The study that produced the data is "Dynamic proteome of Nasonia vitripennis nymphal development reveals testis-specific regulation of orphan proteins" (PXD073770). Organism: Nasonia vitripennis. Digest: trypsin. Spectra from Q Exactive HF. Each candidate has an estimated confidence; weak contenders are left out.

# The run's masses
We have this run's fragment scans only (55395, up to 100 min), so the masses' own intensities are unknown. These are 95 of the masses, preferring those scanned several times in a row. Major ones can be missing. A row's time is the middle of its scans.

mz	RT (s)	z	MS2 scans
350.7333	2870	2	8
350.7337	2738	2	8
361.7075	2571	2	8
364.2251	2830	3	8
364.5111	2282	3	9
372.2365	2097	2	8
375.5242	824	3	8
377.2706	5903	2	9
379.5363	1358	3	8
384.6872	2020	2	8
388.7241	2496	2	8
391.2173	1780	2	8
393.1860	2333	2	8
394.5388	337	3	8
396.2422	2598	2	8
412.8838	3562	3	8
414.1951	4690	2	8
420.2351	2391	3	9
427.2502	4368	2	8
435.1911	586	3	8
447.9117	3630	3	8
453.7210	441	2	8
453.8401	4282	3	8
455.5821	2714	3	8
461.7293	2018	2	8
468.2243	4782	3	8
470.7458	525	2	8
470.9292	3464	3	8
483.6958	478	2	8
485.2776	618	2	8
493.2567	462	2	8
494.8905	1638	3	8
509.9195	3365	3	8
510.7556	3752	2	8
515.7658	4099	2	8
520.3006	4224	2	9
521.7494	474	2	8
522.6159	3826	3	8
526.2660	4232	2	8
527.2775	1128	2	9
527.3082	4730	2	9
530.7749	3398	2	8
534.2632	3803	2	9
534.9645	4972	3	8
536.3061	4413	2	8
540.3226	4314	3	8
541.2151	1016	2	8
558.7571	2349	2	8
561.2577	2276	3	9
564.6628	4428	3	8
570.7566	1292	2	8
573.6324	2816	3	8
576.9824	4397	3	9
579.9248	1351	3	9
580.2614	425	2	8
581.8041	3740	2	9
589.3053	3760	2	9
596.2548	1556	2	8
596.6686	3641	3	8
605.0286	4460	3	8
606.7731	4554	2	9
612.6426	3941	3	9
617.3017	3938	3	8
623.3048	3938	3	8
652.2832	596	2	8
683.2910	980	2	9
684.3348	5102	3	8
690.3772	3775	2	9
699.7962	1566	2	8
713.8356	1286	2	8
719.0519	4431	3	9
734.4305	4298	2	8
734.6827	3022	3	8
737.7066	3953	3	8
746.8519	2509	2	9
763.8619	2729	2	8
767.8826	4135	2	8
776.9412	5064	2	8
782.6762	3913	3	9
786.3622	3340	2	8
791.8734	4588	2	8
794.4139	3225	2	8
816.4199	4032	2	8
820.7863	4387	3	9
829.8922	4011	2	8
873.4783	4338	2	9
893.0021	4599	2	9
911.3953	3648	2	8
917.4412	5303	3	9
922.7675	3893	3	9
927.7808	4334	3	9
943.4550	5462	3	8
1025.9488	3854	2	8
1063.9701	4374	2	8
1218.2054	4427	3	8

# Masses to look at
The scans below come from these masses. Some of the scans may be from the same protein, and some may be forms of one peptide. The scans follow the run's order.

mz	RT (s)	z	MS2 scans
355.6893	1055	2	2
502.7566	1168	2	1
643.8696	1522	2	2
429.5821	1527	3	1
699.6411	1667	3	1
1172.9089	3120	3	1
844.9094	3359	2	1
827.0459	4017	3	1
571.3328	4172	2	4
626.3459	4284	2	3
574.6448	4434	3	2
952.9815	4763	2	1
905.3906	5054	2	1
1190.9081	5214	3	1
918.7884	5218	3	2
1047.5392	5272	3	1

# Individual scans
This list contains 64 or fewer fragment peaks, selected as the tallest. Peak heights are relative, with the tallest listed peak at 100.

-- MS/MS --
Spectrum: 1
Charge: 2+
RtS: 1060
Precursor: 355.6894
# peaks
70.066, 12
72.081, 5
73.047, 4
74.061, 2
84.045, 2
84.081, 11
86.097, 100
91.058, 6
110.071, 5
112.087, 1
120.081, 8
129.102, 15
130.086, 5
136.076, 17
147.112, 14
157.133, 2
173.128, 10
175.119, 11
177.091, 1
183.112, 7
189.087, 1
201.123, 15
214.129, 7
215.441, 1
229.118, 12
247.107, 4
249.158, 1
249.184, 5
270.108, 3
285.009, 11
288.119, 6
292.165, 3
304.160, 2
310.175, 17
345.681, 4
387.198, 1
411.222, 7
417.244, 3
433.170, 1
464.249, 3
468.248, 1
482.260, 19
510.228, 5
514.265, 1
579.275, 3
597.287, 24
Peak labels: nothing assigned
Possible identities: no reliable match

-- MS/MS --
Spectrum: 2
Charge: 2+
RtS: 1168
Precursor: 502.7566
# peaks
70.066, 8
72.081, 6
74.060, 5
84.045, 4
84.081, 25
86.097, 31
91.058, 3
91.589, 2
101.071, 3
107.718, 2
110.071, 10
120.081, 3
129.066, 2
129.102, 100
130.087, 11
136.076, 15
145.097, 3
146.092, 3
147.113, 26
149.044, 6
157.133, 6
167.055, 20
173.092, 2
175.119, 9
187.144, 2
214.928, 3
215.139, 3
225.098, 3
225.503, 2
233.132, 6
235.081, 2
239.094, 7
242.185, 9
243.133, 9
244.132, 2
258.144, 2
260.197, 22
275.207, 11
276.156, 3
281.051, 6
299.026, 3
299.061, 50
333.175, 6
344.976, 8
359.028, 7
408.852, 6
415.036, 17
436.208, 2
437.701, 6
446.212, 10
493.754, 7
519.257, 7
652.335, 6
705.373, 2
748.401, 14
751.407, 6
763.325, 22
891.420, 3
Peak labels:
147.113 y1
276.156 y2
333.175 y3
519.257 y4
763.325 y6
891.420 y7
446.212 y7++
242.185 b2
129.102 y1-H2O
130.087 y1-NH3
258.144 y2-H2O
437.701 y7-NH3++
493.754 precursor-H2O++
84.045 Imm-E-H2O
84.081 Imm-K-NH3
86.097 Imm-L/I
Possible identities:
- LKDEWGEK (secure, 99%)
From: Cilia- and flagella-associated protein 298 (A0A7M7H4N6)

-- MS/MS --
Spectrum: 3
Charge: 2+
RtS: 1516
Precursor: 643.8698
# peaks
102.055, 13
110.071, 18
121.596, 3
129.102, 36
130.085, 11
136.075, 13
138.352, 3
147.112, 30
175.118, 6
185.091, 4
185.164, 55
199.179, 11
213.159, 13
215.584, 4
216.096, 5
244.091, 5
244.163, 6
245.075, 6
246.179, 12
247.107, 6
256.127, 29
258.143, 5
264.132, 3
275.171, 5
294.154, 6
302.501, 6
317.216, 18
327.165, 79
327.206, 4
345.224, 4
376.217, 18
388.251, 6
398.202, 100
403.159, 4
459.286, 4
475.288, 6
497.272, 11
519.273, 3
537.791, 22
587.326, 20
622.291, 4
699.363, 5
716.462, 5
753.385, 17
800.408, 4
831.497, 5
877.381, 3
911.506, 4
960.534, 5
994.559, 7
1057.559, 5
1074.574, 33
Peak labels:
147.112 y1
275.171 y2
376.217 y3
475.288 y4
716.462 y6
831.497 y7
960.534 y8
1074.574 y9
537.791 y9++
587.326 y10++
213.159 b2
327.206 b3
699.363 b6
911.506 b8
129.102 y1-H2O
130.085 y1-NH3
258.143 y2-NH3
1057.559 y9-NH3
994.559 b9-H2O
185.164 a2
102.055 Imm-E
Possible identities:
- LVNEDKLVTQK (secure, 99%)
From: Cilia- and flagella-associated protein 298 (A0A7M7H4N6)

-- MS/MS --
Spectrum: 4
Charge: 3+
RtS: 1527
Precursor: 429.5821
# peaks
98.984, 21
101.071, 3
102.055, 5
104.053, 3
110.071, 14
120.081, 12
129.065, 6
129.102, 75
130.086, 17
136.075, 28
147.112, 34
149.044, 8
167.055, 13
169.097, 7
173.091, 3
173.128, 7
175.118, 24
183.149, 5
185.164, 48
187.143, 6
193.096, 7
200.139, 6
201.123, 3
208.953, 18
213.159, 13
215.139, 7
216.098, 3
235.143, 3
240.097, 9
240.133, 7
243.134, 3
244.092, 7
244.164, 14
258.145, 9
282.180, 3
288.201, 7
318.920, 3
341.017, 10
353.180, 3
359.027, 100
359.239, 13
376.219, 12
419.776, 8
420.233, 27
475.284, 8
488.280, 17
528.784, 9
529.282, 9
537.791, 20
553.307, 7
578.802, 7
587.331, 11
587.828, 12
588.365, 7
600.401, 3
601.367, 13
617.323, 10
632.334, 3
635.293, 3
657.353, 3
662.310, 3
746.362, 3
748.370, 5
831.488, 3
Same neutral mass as scan 3, at another charge and at about the same time. Shared peaks include that scan's b2, y1, y3, y4, y7, y9++ and y10++.
Peak labels:
147.112 y1
376.219 y3
475.284 y4
588.365 y5
831.488 y7
537.791 y9++
587.331 y10++
213.159 b2
129.102 y1-H2O
130.086 y1-NH3
258.145 y2-NH3
528.784 y9-H2O++
529.282 y9-NH3++
578.802 y10-NH3++
185.164 a2
101.071 Imm-Q
102.055 Imm-E
587.828 y10++ 13C
Possible identities:
- LVNEDKLVTQK (secure, 99%)
From: Cilia- and flagella-associated protein 298 (A0A7M7H4N6)

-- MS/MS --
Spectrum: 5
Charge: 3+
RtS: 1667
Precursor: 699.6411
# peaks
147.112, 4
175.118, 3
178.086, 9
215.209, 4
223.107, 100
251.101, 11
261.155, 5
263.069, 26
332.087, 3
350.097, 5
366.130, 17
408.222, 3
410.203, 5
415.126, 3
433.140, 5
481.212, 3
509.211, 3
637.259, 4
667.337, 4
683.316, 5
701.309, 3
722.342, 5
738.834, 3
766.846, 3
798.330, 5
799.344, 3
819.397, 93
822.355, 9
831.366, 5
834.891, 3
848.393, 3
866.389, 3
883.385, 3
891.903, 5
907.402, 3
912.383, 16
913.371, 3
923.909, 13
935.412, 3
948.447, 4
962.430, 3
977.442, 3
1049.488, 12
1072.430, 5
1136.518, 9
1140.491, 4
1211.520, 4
Peak labels:
147.112 y1
261.155 y2
408.222 y3
683.316 y5
798.330 y6
912.383 y7
766.846 y13++
866.389 y15++
923.909 y16++
251.101 b2
366.130 b3
1072.430 b10
822.355 y14-NH3++
891.903 y16-CH4SO++
223.107 a2
Possible identities:
- SYDAQGHQGQINDM[+15.9949]QFNK (secure, 99%)
From: Eukaryotic translation initiation factor 3 subunit I (A0A7M7T8S0)
Probable second peptide in the scan: M[+15.9949]DSTEPPYSEAR (2+, m/z 699.80): y1 175.118, b2 263.069, b3 350.097, y6 722.342, y7 819.397, y9 1049.488, y10 1136.518

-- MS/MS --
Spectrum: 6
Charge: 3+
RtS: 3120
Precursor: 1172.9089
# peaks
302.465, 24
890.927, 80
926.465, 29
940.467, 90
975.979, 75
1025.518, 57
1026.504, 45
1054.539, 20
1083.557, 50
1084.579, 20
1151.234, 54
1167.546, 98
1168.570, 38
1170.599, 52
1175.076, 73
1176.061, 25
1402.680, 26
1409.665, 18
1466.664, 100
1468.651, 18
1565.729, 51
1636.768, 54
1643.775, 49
Peak labels:
1167.546 y11
1409.665 y14
1466.664 y15
1565.729 y16
1636.768 y17
1083.557 b10
1170.599 b11
1643.775 b15
890.927 b16++
940.467 b17++
975.979 b18++
1025.518 b19++
1175.076 b23++
1151.234 precursor-CH4SO+++
Possible identities:
- TERPINSATISPNFDHVAVGGGQPAM[+15.9949]DVTTTSTK with an M+1 precursor (uncertain, 60%)
From: Eukaryotic translation initiation factor 3 subunit I (A0A7M7T8S0), if the peptide is right

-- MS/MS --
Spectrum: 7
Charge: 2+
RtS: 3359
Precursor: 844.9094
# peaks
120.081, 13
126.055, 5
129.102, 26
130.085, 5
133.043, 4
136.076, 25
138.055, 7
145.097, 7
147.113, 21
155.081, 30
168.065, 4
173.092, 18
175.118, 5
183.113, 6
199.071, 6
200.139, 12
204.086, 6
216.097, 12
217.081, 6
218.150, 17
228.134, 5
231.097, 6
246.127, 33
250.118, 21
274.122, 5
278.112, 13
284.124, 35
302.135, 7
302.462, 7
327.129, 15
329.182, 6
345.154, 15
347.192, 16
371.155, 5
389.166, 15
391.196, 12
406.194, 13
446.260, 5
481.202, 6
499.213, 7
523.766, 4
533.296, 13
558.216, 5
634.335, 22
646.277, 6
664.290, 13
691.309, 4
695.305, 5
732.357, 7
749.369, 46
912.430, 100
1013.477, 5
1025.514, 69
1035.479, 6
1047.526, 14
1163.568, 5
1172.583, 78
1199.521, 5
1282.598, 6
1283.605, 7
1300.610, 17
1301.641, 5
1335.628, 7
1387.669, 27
Peak labels:
147.113 y1
218.150 y2
347.192 y3
446.260 y4
533.296 y5
634.335 y6
749.369 y7
912.430 y8
1025.514 y9
1172.583 y10
1387.669 y12
173.092 b2
302.135 b3
389.166 b4
664.290 b6
129.102 y1-H2O
130.085 y1-NH3
200.139 y2-H2O
329.182 y3-H2O
1283.605 y11-NH3
155.081 b2-H2O
284.124 b3-H2O
371.155 b4-H2O
499.213 b5-H2O
646.277 b6-H2O
145.097 a2
199.071 ES-H2O internal
216.097 SQ internal
217.081 ES internal
231.097 TE internal
120.081 Imm-F
136.076 Imm-Y
Possible identities:
- ATESQFLYDTSVEAK (probable, 90%)
From: Cilia- and flagella-associated protein 298 (A0A7M7H4N6)

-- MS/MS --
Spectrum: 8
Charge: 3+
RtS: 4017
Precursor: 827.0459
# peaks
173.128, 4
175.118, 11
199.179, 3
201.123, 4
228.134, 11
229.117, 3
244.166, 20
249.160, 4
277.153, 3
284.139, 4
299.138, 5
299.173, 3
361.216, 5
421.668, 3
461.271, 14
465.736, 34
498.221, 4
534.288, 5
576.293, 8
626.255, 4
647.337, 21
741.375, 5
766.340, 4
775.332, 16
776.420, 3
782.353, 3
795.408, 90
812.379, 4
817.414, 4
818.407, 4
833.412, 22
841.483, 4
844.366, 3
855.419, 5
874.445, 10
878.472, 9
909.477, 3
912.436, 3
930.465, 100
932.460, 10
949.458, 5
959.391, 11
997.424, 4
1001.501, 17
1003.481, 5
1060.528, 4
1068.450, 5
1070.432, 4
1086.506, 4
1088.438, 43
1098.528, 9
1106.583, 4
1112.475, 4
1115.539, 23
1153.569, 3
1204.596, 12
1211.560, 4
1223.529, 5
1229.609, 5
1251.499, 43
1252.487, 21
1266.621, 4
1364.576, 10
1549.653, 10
Peak labels:
461.271 y5
576.293 y6
647.337 y7
833.412 y8
930.465 y9
465.736 y9++
1001.501 y10
1115.539 y11
844.366 b7
959.391 b8
1088.438 b9
1251.499 b10
626.255 b10++
1364.576 b11
1549.653 b13
775.332 b13++
1098.528 y11-NH3
1070.432 b9-H2O
173.128 SL-CO internal
201.123 SL internal
228.134 LN internal
249.160 YL-CO internal
277.153 YL internal
284.139 PW internal
299.173 LNA internal
Possible identities:
- KLEQDDDDEYLNAPWADGGSLK (secure, 99%)
From: Cilia- and flagella-associated protein 298 (A0A7M7H4N6)

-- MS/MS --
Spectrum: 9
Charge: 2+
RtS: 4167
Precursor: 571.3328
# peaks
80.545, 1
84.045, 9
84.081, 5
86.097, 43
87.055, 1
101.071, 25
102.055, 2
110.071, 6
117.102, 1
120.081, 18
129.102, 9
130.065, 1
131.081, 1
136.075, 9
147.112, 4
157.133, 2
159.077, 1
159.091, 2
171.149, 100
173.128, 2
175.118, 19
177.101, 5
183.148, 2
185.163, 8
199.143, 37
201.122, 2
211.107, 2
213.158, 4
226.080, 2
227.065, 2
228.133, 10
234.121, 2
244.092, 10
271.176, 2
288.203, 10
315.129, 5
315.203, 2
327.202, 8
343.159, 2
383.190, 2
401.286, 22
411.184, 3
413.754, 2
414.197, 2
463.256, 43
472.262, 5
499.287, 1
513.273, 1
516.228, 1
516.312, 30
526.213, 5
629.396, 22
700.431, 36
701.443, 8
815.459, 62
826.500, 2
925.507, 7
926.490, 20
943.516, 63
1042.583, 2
Peak labels:
175.118 y1
288.203 y2
401.286 y3
516.312 y4
629.396 y5
315.203 y5++
700.431 y6
815.459 y7
943.516 y8
472.262 y8++
1042.583 y9
199.143 b2
327.202 b3
271.176 y2-NH3
499.287 y4-NH3
925.507 y8-H2O
926.490 y8-NH3
463.256 y8-H2O++
171.149 a2
228.133 VQ internal
244.092 QD internal
315.129 QDA internal
343.159 VQD internal
414.197 VQDA internal
84.045 Imm-Q-NH3
86.097 Imm-L/I
101.071 Imm-Q
Possible identities:
- VVQDALDILR (secure, 99%)
From: Cilia- and flagella-associated protein 298 (A0A7M7H4N6)

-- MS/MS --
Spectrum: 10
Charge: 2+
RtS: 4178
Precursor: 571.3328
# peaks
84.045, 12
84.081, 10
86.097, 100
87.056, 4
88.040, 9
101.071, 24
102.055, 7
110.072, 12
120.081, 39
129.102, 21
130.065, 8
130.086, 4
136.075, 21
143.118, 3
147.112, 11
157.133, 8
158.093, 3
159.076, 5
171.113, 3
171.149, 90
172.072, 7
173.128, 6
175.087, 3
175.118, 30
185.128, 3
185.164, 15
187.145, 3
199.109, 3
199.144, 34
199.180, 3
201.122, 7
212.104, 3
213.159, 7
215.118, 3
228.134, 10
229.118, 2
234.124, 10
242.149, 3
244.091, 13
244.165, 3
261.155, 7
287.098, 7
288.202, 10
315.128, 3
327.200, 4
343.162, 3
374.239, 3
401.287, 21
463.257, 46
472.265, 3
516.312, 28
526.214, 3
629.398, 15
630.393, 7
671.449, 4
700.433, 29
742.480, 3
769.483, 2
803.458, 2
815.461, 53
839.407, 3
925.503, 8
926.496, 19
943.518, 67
The same precursor as scan 9 and at about the same time. Recurring here: scan 9's y2, y3, y4, y5, y6, y7, y8 and y8++.
Peak labels:
175.118 y1
288.202 y2
401.287 y3
516.312 y4
629.398 y5
700.433 y6
815.461 y7
943.518 y8
472.265 y8++
199.144 b2
327.200 b3
158.093 y1-NH3
925.503 y8-H2O
926.496 y8-NH3
463.257 y8-H2O++
171.149 a2
157.133 AL-CO internal
185.128 AL internal
201.122 LD-CO internal
228.134 VQ internal
229.118 LD internal
244.091 QD internal
315.128 QDA internal
343.162 VQD internal
84.045 Imm-Q-NH3
86.097 Imm-L/I
88.040 Imm-D
101.071 Imm-Q
Possible identities:
- VVQDALDILR (secure, 99%)
From: Cilia- and flagella-associated protein 298 (A0A7M7H4N6)

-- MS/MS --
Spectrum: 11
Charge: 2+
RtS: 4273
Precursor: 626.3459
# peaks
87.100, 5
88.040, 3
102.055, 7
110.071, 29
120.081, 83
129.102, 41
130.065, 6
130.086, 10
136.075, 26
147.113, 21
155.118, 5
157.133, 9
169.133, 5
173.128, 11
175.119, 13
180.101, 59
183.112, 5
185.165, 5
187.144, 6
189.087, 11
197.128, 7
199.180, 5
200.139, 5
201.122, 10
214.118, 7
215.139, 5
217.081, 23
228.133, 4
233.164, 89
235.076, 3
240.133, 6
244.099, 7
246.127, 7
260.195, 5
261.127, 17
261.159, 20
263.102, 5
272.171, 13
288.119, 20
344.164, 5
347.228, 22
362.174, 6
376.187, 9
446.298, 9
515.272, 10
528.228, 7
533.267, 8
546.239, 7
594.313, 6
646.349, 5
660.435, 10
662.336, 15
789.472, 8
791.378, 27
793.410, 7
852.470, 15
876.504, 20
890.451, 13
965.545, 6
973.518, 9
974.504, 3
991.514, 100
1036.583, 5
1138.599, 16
Peak labels:
147.113 y1
260.195 y2
347.228 y3
446.298 y4
660.435 y6
789.472 y7
876.504 y8
1138.599 y10
261.159 b2
376.187 b3
129.102 y1-H2O
130.086 y1-NH3
973.518 y9-H2O
974.504 y9-NH3
233.164 a2
173.128 SI-CO internal
183.112 SI-H2O internal
187.144 TL-CO internal
189.087 SE-CO internal
197.128 TL-H2O internal
201.122 SI internal
215.139 TL internal
217.081 SE internal
263.102 FD internal
88.040 Imm-D
102.055 Imm-E
120.081 Imm-F
Possible identities:
- LFDSETLVSIK (secure, 99%)
From: Eukaryotic translation initiation factor 3 subunit I (A0A7M7T8S0)
Probable second peptide in the scan: LM[+15.9949]TVEFGWPR (2+, m/z 626.31): y1 175.119, b2 261.127, y2 272.171, b3 362.174, y4 515.272, y5 662.336, y6 791.378, y7 890.451

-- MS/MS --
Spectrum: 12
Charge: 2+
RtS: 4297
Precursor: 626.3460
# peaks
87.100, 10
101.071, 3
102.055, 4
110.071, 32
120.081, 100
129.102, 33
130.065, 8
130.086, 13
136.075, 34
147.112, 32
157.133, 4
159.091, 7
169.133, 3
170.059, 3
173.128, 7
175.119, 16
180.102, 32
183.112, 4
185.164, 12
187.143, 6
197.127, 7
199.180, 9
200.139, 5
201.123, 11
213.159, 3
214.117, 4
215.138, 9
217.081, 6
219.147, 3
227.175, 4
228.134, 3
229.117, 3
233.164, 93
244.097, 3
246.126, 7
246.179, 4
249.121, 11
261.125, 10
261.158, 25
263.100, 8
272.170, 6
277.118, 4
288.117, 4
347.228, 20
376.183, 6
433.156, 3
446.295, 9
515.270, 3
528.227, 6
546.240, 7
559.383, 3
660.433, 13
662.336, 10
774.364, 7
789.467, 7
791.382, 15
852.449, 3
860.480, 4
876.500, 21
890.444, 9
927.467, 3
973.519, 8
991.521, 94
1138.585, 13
Same precursor as scan 11 and at about the same time. The peaks in common include scan 11's b3, y1, y3, y4, y6, y7, y8 and y10.
Peak labels:
147.112 y1
347.228 y3
446.295 y4
559.383 y5
660.433 y6
789.467 y7
876.500 y8
991.521 y9
1138.585 y10
261.158 b2
376.183 b3
129.102 y1-H2O
130.086 y1-NH3
973.519 y9-H2O
233.164 a2
173.128 SI-CO internal
183.112 SI-H2O internal
185.164 LV-CO internal
187.143 TL-CO internal
197.127 TL-H2O internal
201.123 SI internal
213.159 LV internal
215.138 TL internal
217.081 SE internal
263.100 FD internal
433.156 DSET internal
102.055 Imm-E
120.081 Imm-F
Possible identities:
- LFDSETLVSIK (secure, 99%)
From: Eukaryotic translation initiation factor 3 subunit I (A0A7M7T8S0)
Probable second peptide in the scan: LM[+15.9949]TVEFGWPR (2+, m/z 626.31): y1 175.119, b2 261.125, y2 272.170, y4 515.270, y5 662.336, y6 791.382, y7 890.444

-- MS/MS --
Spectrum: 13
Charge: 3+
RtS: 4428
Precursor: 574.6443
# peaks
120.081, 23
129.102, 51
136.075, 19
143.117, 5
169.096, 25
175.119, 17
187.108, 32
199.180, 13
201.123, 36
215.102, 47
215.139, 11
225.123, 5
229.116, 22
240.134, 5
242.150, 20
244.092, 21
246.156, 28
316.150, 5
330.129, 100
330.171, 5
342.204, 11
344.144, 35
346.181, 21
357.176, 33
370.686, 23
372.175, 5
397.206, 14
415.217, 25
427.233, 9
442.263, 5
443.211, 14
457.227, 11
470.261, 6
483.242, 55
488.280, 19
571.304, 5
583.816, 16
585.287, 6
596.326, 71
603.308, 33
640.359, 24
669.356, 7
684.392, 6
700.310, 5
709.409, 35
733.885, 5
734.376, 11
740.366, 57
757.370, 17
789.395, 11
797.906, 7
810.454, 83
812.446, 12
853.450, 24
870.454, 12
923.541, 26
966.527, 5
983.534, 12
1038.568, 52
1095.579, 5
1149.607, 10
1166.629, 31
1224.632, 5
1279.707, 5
Peak labels:
175.119 y1
346.181 y3
483.242 y4
596.326 y5
709.409 y6
810.454 y7
923.541 y8
1038.568 y9
1166.629 y10
583.816 y10++
1279.707 y11
640.359 y11++
215.102 b2
330.129 b3
443.211 b4
1149.607 y10-NH3
187.108 a2
415.217 a4
201.123 DI-CO internal
215.139 IT internal
229.116 DI internal
242.150 IQ internal
244.092 QD internal
342.204 DII internal
344.144 DDI internal
357.176 IQD internal
457.227 DDII internal
470.261 DIIQ internal
Possible identities:
- VDDIIQDITIIHNGR (secure, 99%)
From: Cilia- and flagella-associated protein 298 (A0A7M7H4N6)

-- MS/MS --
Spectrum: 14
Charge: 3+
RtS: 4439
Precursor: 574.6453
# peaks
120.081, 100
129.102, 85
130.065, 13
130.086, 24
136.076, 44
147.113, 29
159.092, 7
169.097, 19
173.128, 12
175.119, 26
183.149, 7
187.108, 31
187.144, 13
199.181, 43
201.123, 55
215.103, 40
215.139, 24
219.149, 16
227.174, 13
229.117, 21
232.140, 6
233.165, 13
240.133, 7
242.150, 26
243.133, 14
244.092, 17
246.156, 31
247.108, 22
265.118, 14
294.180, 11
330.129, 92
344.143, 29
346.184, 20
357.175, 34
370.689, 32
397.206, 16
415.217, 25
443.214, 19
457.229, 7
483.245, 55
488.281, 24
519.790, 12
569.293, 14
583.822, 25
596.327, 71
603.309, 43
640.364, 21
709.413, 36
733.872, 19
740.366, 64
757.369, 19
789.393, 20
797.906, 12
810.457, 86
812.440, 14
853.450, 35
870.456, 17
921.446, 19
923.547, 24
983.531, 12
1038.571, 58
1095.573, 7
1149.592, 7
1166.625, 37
The same precursor as scan 13 and at about the same time. Shared peaks include that scan's y5, y6, y7, y8, y9, y10, y10++ and y11++.
Peak labels:
175.119 y1
232.140 y2
346.184 y3
483.245 y4
596.327 y5
709.413 y6
810.457 y7
923.547 y8
1038.571 y9
519.790 y9++
1166.625 y10
583.822 y10++
640.364 y11++
215.103 b2
330.129 b3
443.214 b4
1149.592 y10-NH3
187.108 a2
415.217 a4
344.143 DDI internal
357.175 IQD internal
457.229 DDII internal
Possible identities:
- VDDIIQDITIIHNGR (secure, 99%)
From: Cilia- and flagella-associated protein 298 (A0A7M7H4N6)

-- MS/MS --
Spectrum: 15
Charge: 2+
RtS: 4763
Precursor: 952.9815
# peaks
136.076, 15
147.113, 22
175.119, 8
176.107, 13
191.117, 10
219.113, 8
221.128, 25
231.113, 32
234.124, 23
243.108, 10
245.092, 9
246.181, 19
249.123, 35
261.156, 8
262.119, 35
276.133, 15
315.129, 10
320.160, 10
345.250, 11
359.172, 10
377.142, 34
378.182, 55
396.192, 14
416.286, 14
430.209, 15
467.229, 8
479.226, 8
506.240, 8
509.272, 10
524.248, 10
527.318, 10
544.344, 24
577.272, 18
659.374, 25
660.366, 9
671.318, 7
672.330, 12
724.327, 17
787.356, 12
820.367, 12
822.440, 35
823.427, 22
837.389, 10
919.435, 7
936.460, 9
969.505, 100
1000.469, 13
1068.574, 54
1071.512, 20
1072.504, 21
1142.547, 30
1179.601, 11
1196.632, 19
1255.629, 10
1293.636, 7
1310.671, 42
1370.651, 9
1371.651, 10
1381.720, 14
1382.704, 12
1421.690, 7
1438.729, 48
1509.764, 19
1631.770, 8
Peak labels:
147.113 y1
246.181 y2
345.250 y3
416.286 y4
544.344 y5
659.374 y6
822.440 y7
969.505 y8
1068.574 y9
1196.632 y10
1310.671 y11
1381.720 y12
1438.729 y13
1509.764 y14
249.123 b2
396.192 b3
467.229 b4
524.248 b5
837.389 b8
936.460 b9
527.318 y5-NH3
1179.601 y10-NH3
1293.636 y11-NH3
231.113 b2-H2O
378.182 b3-H2O
506.240 b5-H2O
577.272 b6-H2O
820.367 b8-NH3
919.435 b9-NH3
221.128 a2
191.117 FA-CO internal
219.113 FA internal
243.108 NQ internal
276.133 FAG internal
315.129 DQA internal
320.160 TFA internal
136.076 Imm-Y
Possible identities:
- FTFAGANQVFYDQAVVK (secure, 99%)
From: ATP synthase F(1) complex subunit delta, mitochondrial (100113953, A0A7M6UVF9)

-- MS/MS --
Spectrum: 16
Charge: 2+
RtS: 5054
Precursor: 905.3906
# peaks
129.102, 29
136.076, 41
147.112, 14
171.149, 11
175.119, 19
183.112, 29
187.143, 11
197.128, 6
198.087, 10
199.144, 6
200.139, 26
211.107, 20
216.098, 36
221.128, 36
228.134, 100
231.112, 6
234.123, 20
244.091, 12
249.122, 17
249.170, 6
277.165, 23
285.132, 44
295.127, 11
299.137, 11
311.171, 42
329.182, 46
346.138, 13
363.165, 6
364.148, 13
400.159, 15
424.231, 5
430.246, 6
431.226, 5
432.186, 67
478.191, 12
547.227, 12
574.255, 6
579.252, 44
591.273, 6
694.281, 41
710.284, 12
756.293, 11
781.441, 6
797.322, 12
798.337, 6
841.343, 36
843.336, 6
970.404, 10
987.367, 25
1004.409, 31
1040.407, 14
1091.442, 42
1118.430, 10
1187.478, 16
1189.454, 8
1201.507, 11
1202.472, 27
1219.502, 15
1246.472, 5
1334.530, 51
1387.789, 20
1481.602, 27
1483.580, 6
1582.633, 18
Peak labels:
295.127 y2
432.186 y3
579.252 y4
694.281 y5
841.343 y6
1004.409 y7
1091.442 y8
1219.502 y9
1334.530 y10
1481.602 y11
1582.633 y12
228.134 b2
329.182 b3
591.273 b5
1201.507 y9-H2O
1202.472 y9-NH3
211.107 b2-NH3
311.171 b3-H2O
574.255 b5-NH3
200.139 a2
198.087 NT-H2O internal
216.098 NT internal
221.128 TF-CO internal
231.112 TF-H2O internal
244.091 DQ internal
249.122 TF internal
285.132 FH internal
346.138 TFD-H2O internal
363.165 NTF internal
364.148 TFD internal
400.159 DFH internal
478.191 NTFD internal
547.227 FDFH internal
136.076 Imm-Y
Possible identities:
- INTFDQSYFDFHFE (secure, 99%)
From: Eukaryotic translation initiation factor 3 subunit I (A0A7M7T8S0)

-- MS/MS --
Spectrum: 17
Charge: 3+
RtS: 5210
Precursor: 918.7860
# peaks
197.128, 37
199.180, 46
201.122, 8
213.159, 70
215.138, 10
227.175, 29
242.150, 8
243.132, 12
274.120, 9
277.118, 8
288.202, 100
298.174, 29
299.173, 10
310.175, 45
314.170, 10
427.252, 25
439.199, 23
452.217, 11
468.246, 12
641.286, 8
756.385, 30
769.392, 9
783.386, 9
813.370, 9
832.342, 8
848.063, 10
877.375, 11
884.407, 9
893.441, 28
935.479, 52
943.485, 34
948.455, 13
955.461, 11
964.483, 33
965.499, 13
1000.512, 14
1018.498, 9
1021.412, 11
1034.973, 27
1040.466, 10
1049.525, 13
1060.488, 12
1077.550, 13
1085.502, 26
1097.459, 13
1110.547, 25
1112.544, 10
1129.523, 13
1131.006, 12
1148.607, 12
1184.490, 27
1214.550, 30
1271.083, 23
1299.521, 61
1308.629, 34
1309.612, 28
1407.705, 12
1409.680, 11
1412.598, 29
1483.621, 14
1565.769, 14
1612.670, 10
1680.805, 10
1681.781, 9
Peak labels: nothing assigned
Possible identities: unknown

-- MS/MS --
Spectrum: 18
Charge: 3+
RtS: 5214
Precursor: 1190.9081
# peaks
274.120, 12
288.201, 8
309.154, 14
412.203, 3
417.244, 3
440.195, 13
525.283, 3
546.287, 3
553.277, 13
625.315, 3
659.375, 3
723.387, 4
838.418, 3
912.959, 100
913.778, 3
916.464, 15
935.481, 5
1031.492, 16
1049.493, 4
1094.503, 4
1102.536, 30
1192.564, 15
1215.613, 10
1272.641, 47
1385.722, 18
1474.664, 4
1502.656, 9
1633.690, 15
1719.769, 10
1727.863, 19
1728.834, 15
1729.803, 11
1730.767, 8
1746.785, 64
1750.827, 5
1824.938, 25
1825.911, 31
Peak labels:
288.201 y2
417.244 y3
546.287 y4
659.375 y5
916.464 y7
1031.492 y8
1102.536 y9
1215.613 y10
1272.641 y11
1385.722 y12
1727.863 y15
1824.938 y16
912.959 y16++
274.120 b2
1502.656 b13
1633.690 b14
1746.785 b15
1474.664 a13
309.154 PPN internal
440.195 PPNM internal
553.277 PPNMI internal
Possible identities:
- LC[+57.0215]YDLEDLANHGTMLPPNMIGLADEQIEELR (secure, 99%)
From: Cilia- and flagella-associated protein 298 (A0A7M7H4N6)

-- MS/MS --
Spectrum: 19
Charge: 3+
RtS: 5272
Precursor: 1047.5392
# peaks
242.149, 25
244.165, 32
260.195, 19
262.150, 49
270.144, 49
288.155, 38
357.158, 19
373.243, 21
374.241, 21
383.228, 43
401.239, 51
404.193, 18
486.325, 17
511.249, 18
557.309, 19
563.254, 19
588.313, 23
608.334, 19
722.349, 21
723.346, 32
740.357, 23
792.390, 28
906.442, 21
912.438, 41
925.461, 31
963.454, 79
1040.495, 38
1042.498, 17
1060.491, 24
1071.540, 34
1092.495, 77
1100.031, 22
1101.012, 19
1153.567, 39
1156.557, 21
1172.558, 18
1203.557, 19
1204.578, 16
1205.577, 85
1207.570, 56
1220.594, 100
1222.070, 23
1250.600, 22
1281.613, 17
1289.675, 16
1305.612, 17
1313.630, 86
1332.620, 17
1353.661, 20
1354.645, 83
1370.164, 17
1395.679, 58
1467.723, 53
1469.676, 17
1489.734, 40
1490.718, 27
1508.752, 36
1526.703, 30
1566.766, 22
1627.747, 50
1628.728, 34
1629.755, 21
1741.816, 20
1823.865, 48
Peak labels:
262.150 y2
563.254 y4
1203.557 y10
1332.620 y11
1469.676 y12
1526.703 y13
1627.747 y14
1042.498 y18++
1100.031 y19++
1156.557 y20++
1220.594 y22++
1313.630 y23++
1370.164 y24++
288.155 b3
401.239 b4
1071.540 y9-H2O
270.144 b3-H2O
383.228 b4-H2O
373.243 a4
242.149 GAL internal
Possible identities:
- ISSLLWGALDETLITGHENGELNIWDSR with an M+1 precursor (probable, 90%)
From: Eukaryotic translation initiation factor 3 subunit I (A0A7M7T8S0)

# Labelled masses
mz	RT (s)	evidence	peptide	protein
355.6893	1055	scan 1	not assigned	-
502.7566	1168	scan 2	LKDEWGEK	Cilia- and flagella-associated protein 298 (A0A7M7H4N6)
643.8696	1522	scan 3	LVNEDKLVTQK	Cilia- and flagella-associated protein 298 (A0A7M7H4N6)
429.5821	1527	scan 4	LVNEDKLVTQK	Cilia- and flagella-associated protein 298 (A0A7M7H4N6)
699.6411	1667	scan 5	SYDAQGHQGQINDM[+15.9949]QFNK	Eukaryotic translation initiation factor 3 subunit I (A0A7M7T8S0)
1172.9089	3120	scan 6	TERPINSATISPNFDHVAVGGGQPAM[+15.9949]DVTTTSTK with an M+1 precursor (uncertain)	Eukaryotic translation initiation factor 3 subunit I (A0A7M7T8S0), if the peptide is right
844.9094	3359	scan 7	ATESQFLYDTSVEAK	Cilia- and flagella-associated protein 298 (A0A7M7H4N6)
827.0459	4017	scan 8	KLEQDDDDEYLNAPWADGGSLK	Cilia- and flagella-associated protein 298 (A0A7M7H4N6)
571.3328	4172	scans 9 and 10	VVQDALDILR	Cilia- and flagella-associated protein 298 (A0A7M7H4N6)
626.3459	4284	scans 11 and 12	LFDSETLVSIK	Eukaryotic translation initiation factor 3 subunit I (A0A7M7T8S0)
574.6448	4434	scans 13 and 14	VDDIIQDITIIHNGR	Cilia- and flagella-associated protein 298 (A0A7M7H4N6)
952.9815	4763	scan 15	FTFAGANQVFYDQAVVK	ATP synthase F(1) complex subunit delta, mitochondrial (A0A7M6UVF9)
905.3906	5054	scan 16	INTFDQSYFDFHFE	Eukaryotic translation initiation factor 3 subunit I (A0A7M7T8S0)
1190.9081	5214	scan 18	LC[+57.0215]YDLEDLANHGTMLPPNMIGLADEQIEELR	Cilia- and flagella-associated protein 298 (A0A7M7H4N6)
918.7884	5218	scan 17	not assigned	-
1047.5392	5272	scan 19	ISSLLWGALDETLITGHENGELNIWDSR with an M+1 precursor	Eukaryotic translation initiation factor 3 subunit I (A0A7M7T8S0)

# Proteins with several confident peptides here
- Scans 2, 3, 4, 7, 8, 9, 10, 13, 14 and 18: 7 peptides of Cilia- and flagella-associated protein 298 (A0A7M7H4N6). These scans cover residues 9-38, 44-82, 127-147 and 255-276 of its 290 residues.
- Scans 5, 11, 12, 16 and 19: 4 peptides of Eukaryotic translation initiation factor 3 subunit I (A0A7M7T8S0). These scans cover residues 150-177, 182-199, 215-225 and 312-325 of its 326 residues. Scan 6 may belong here too.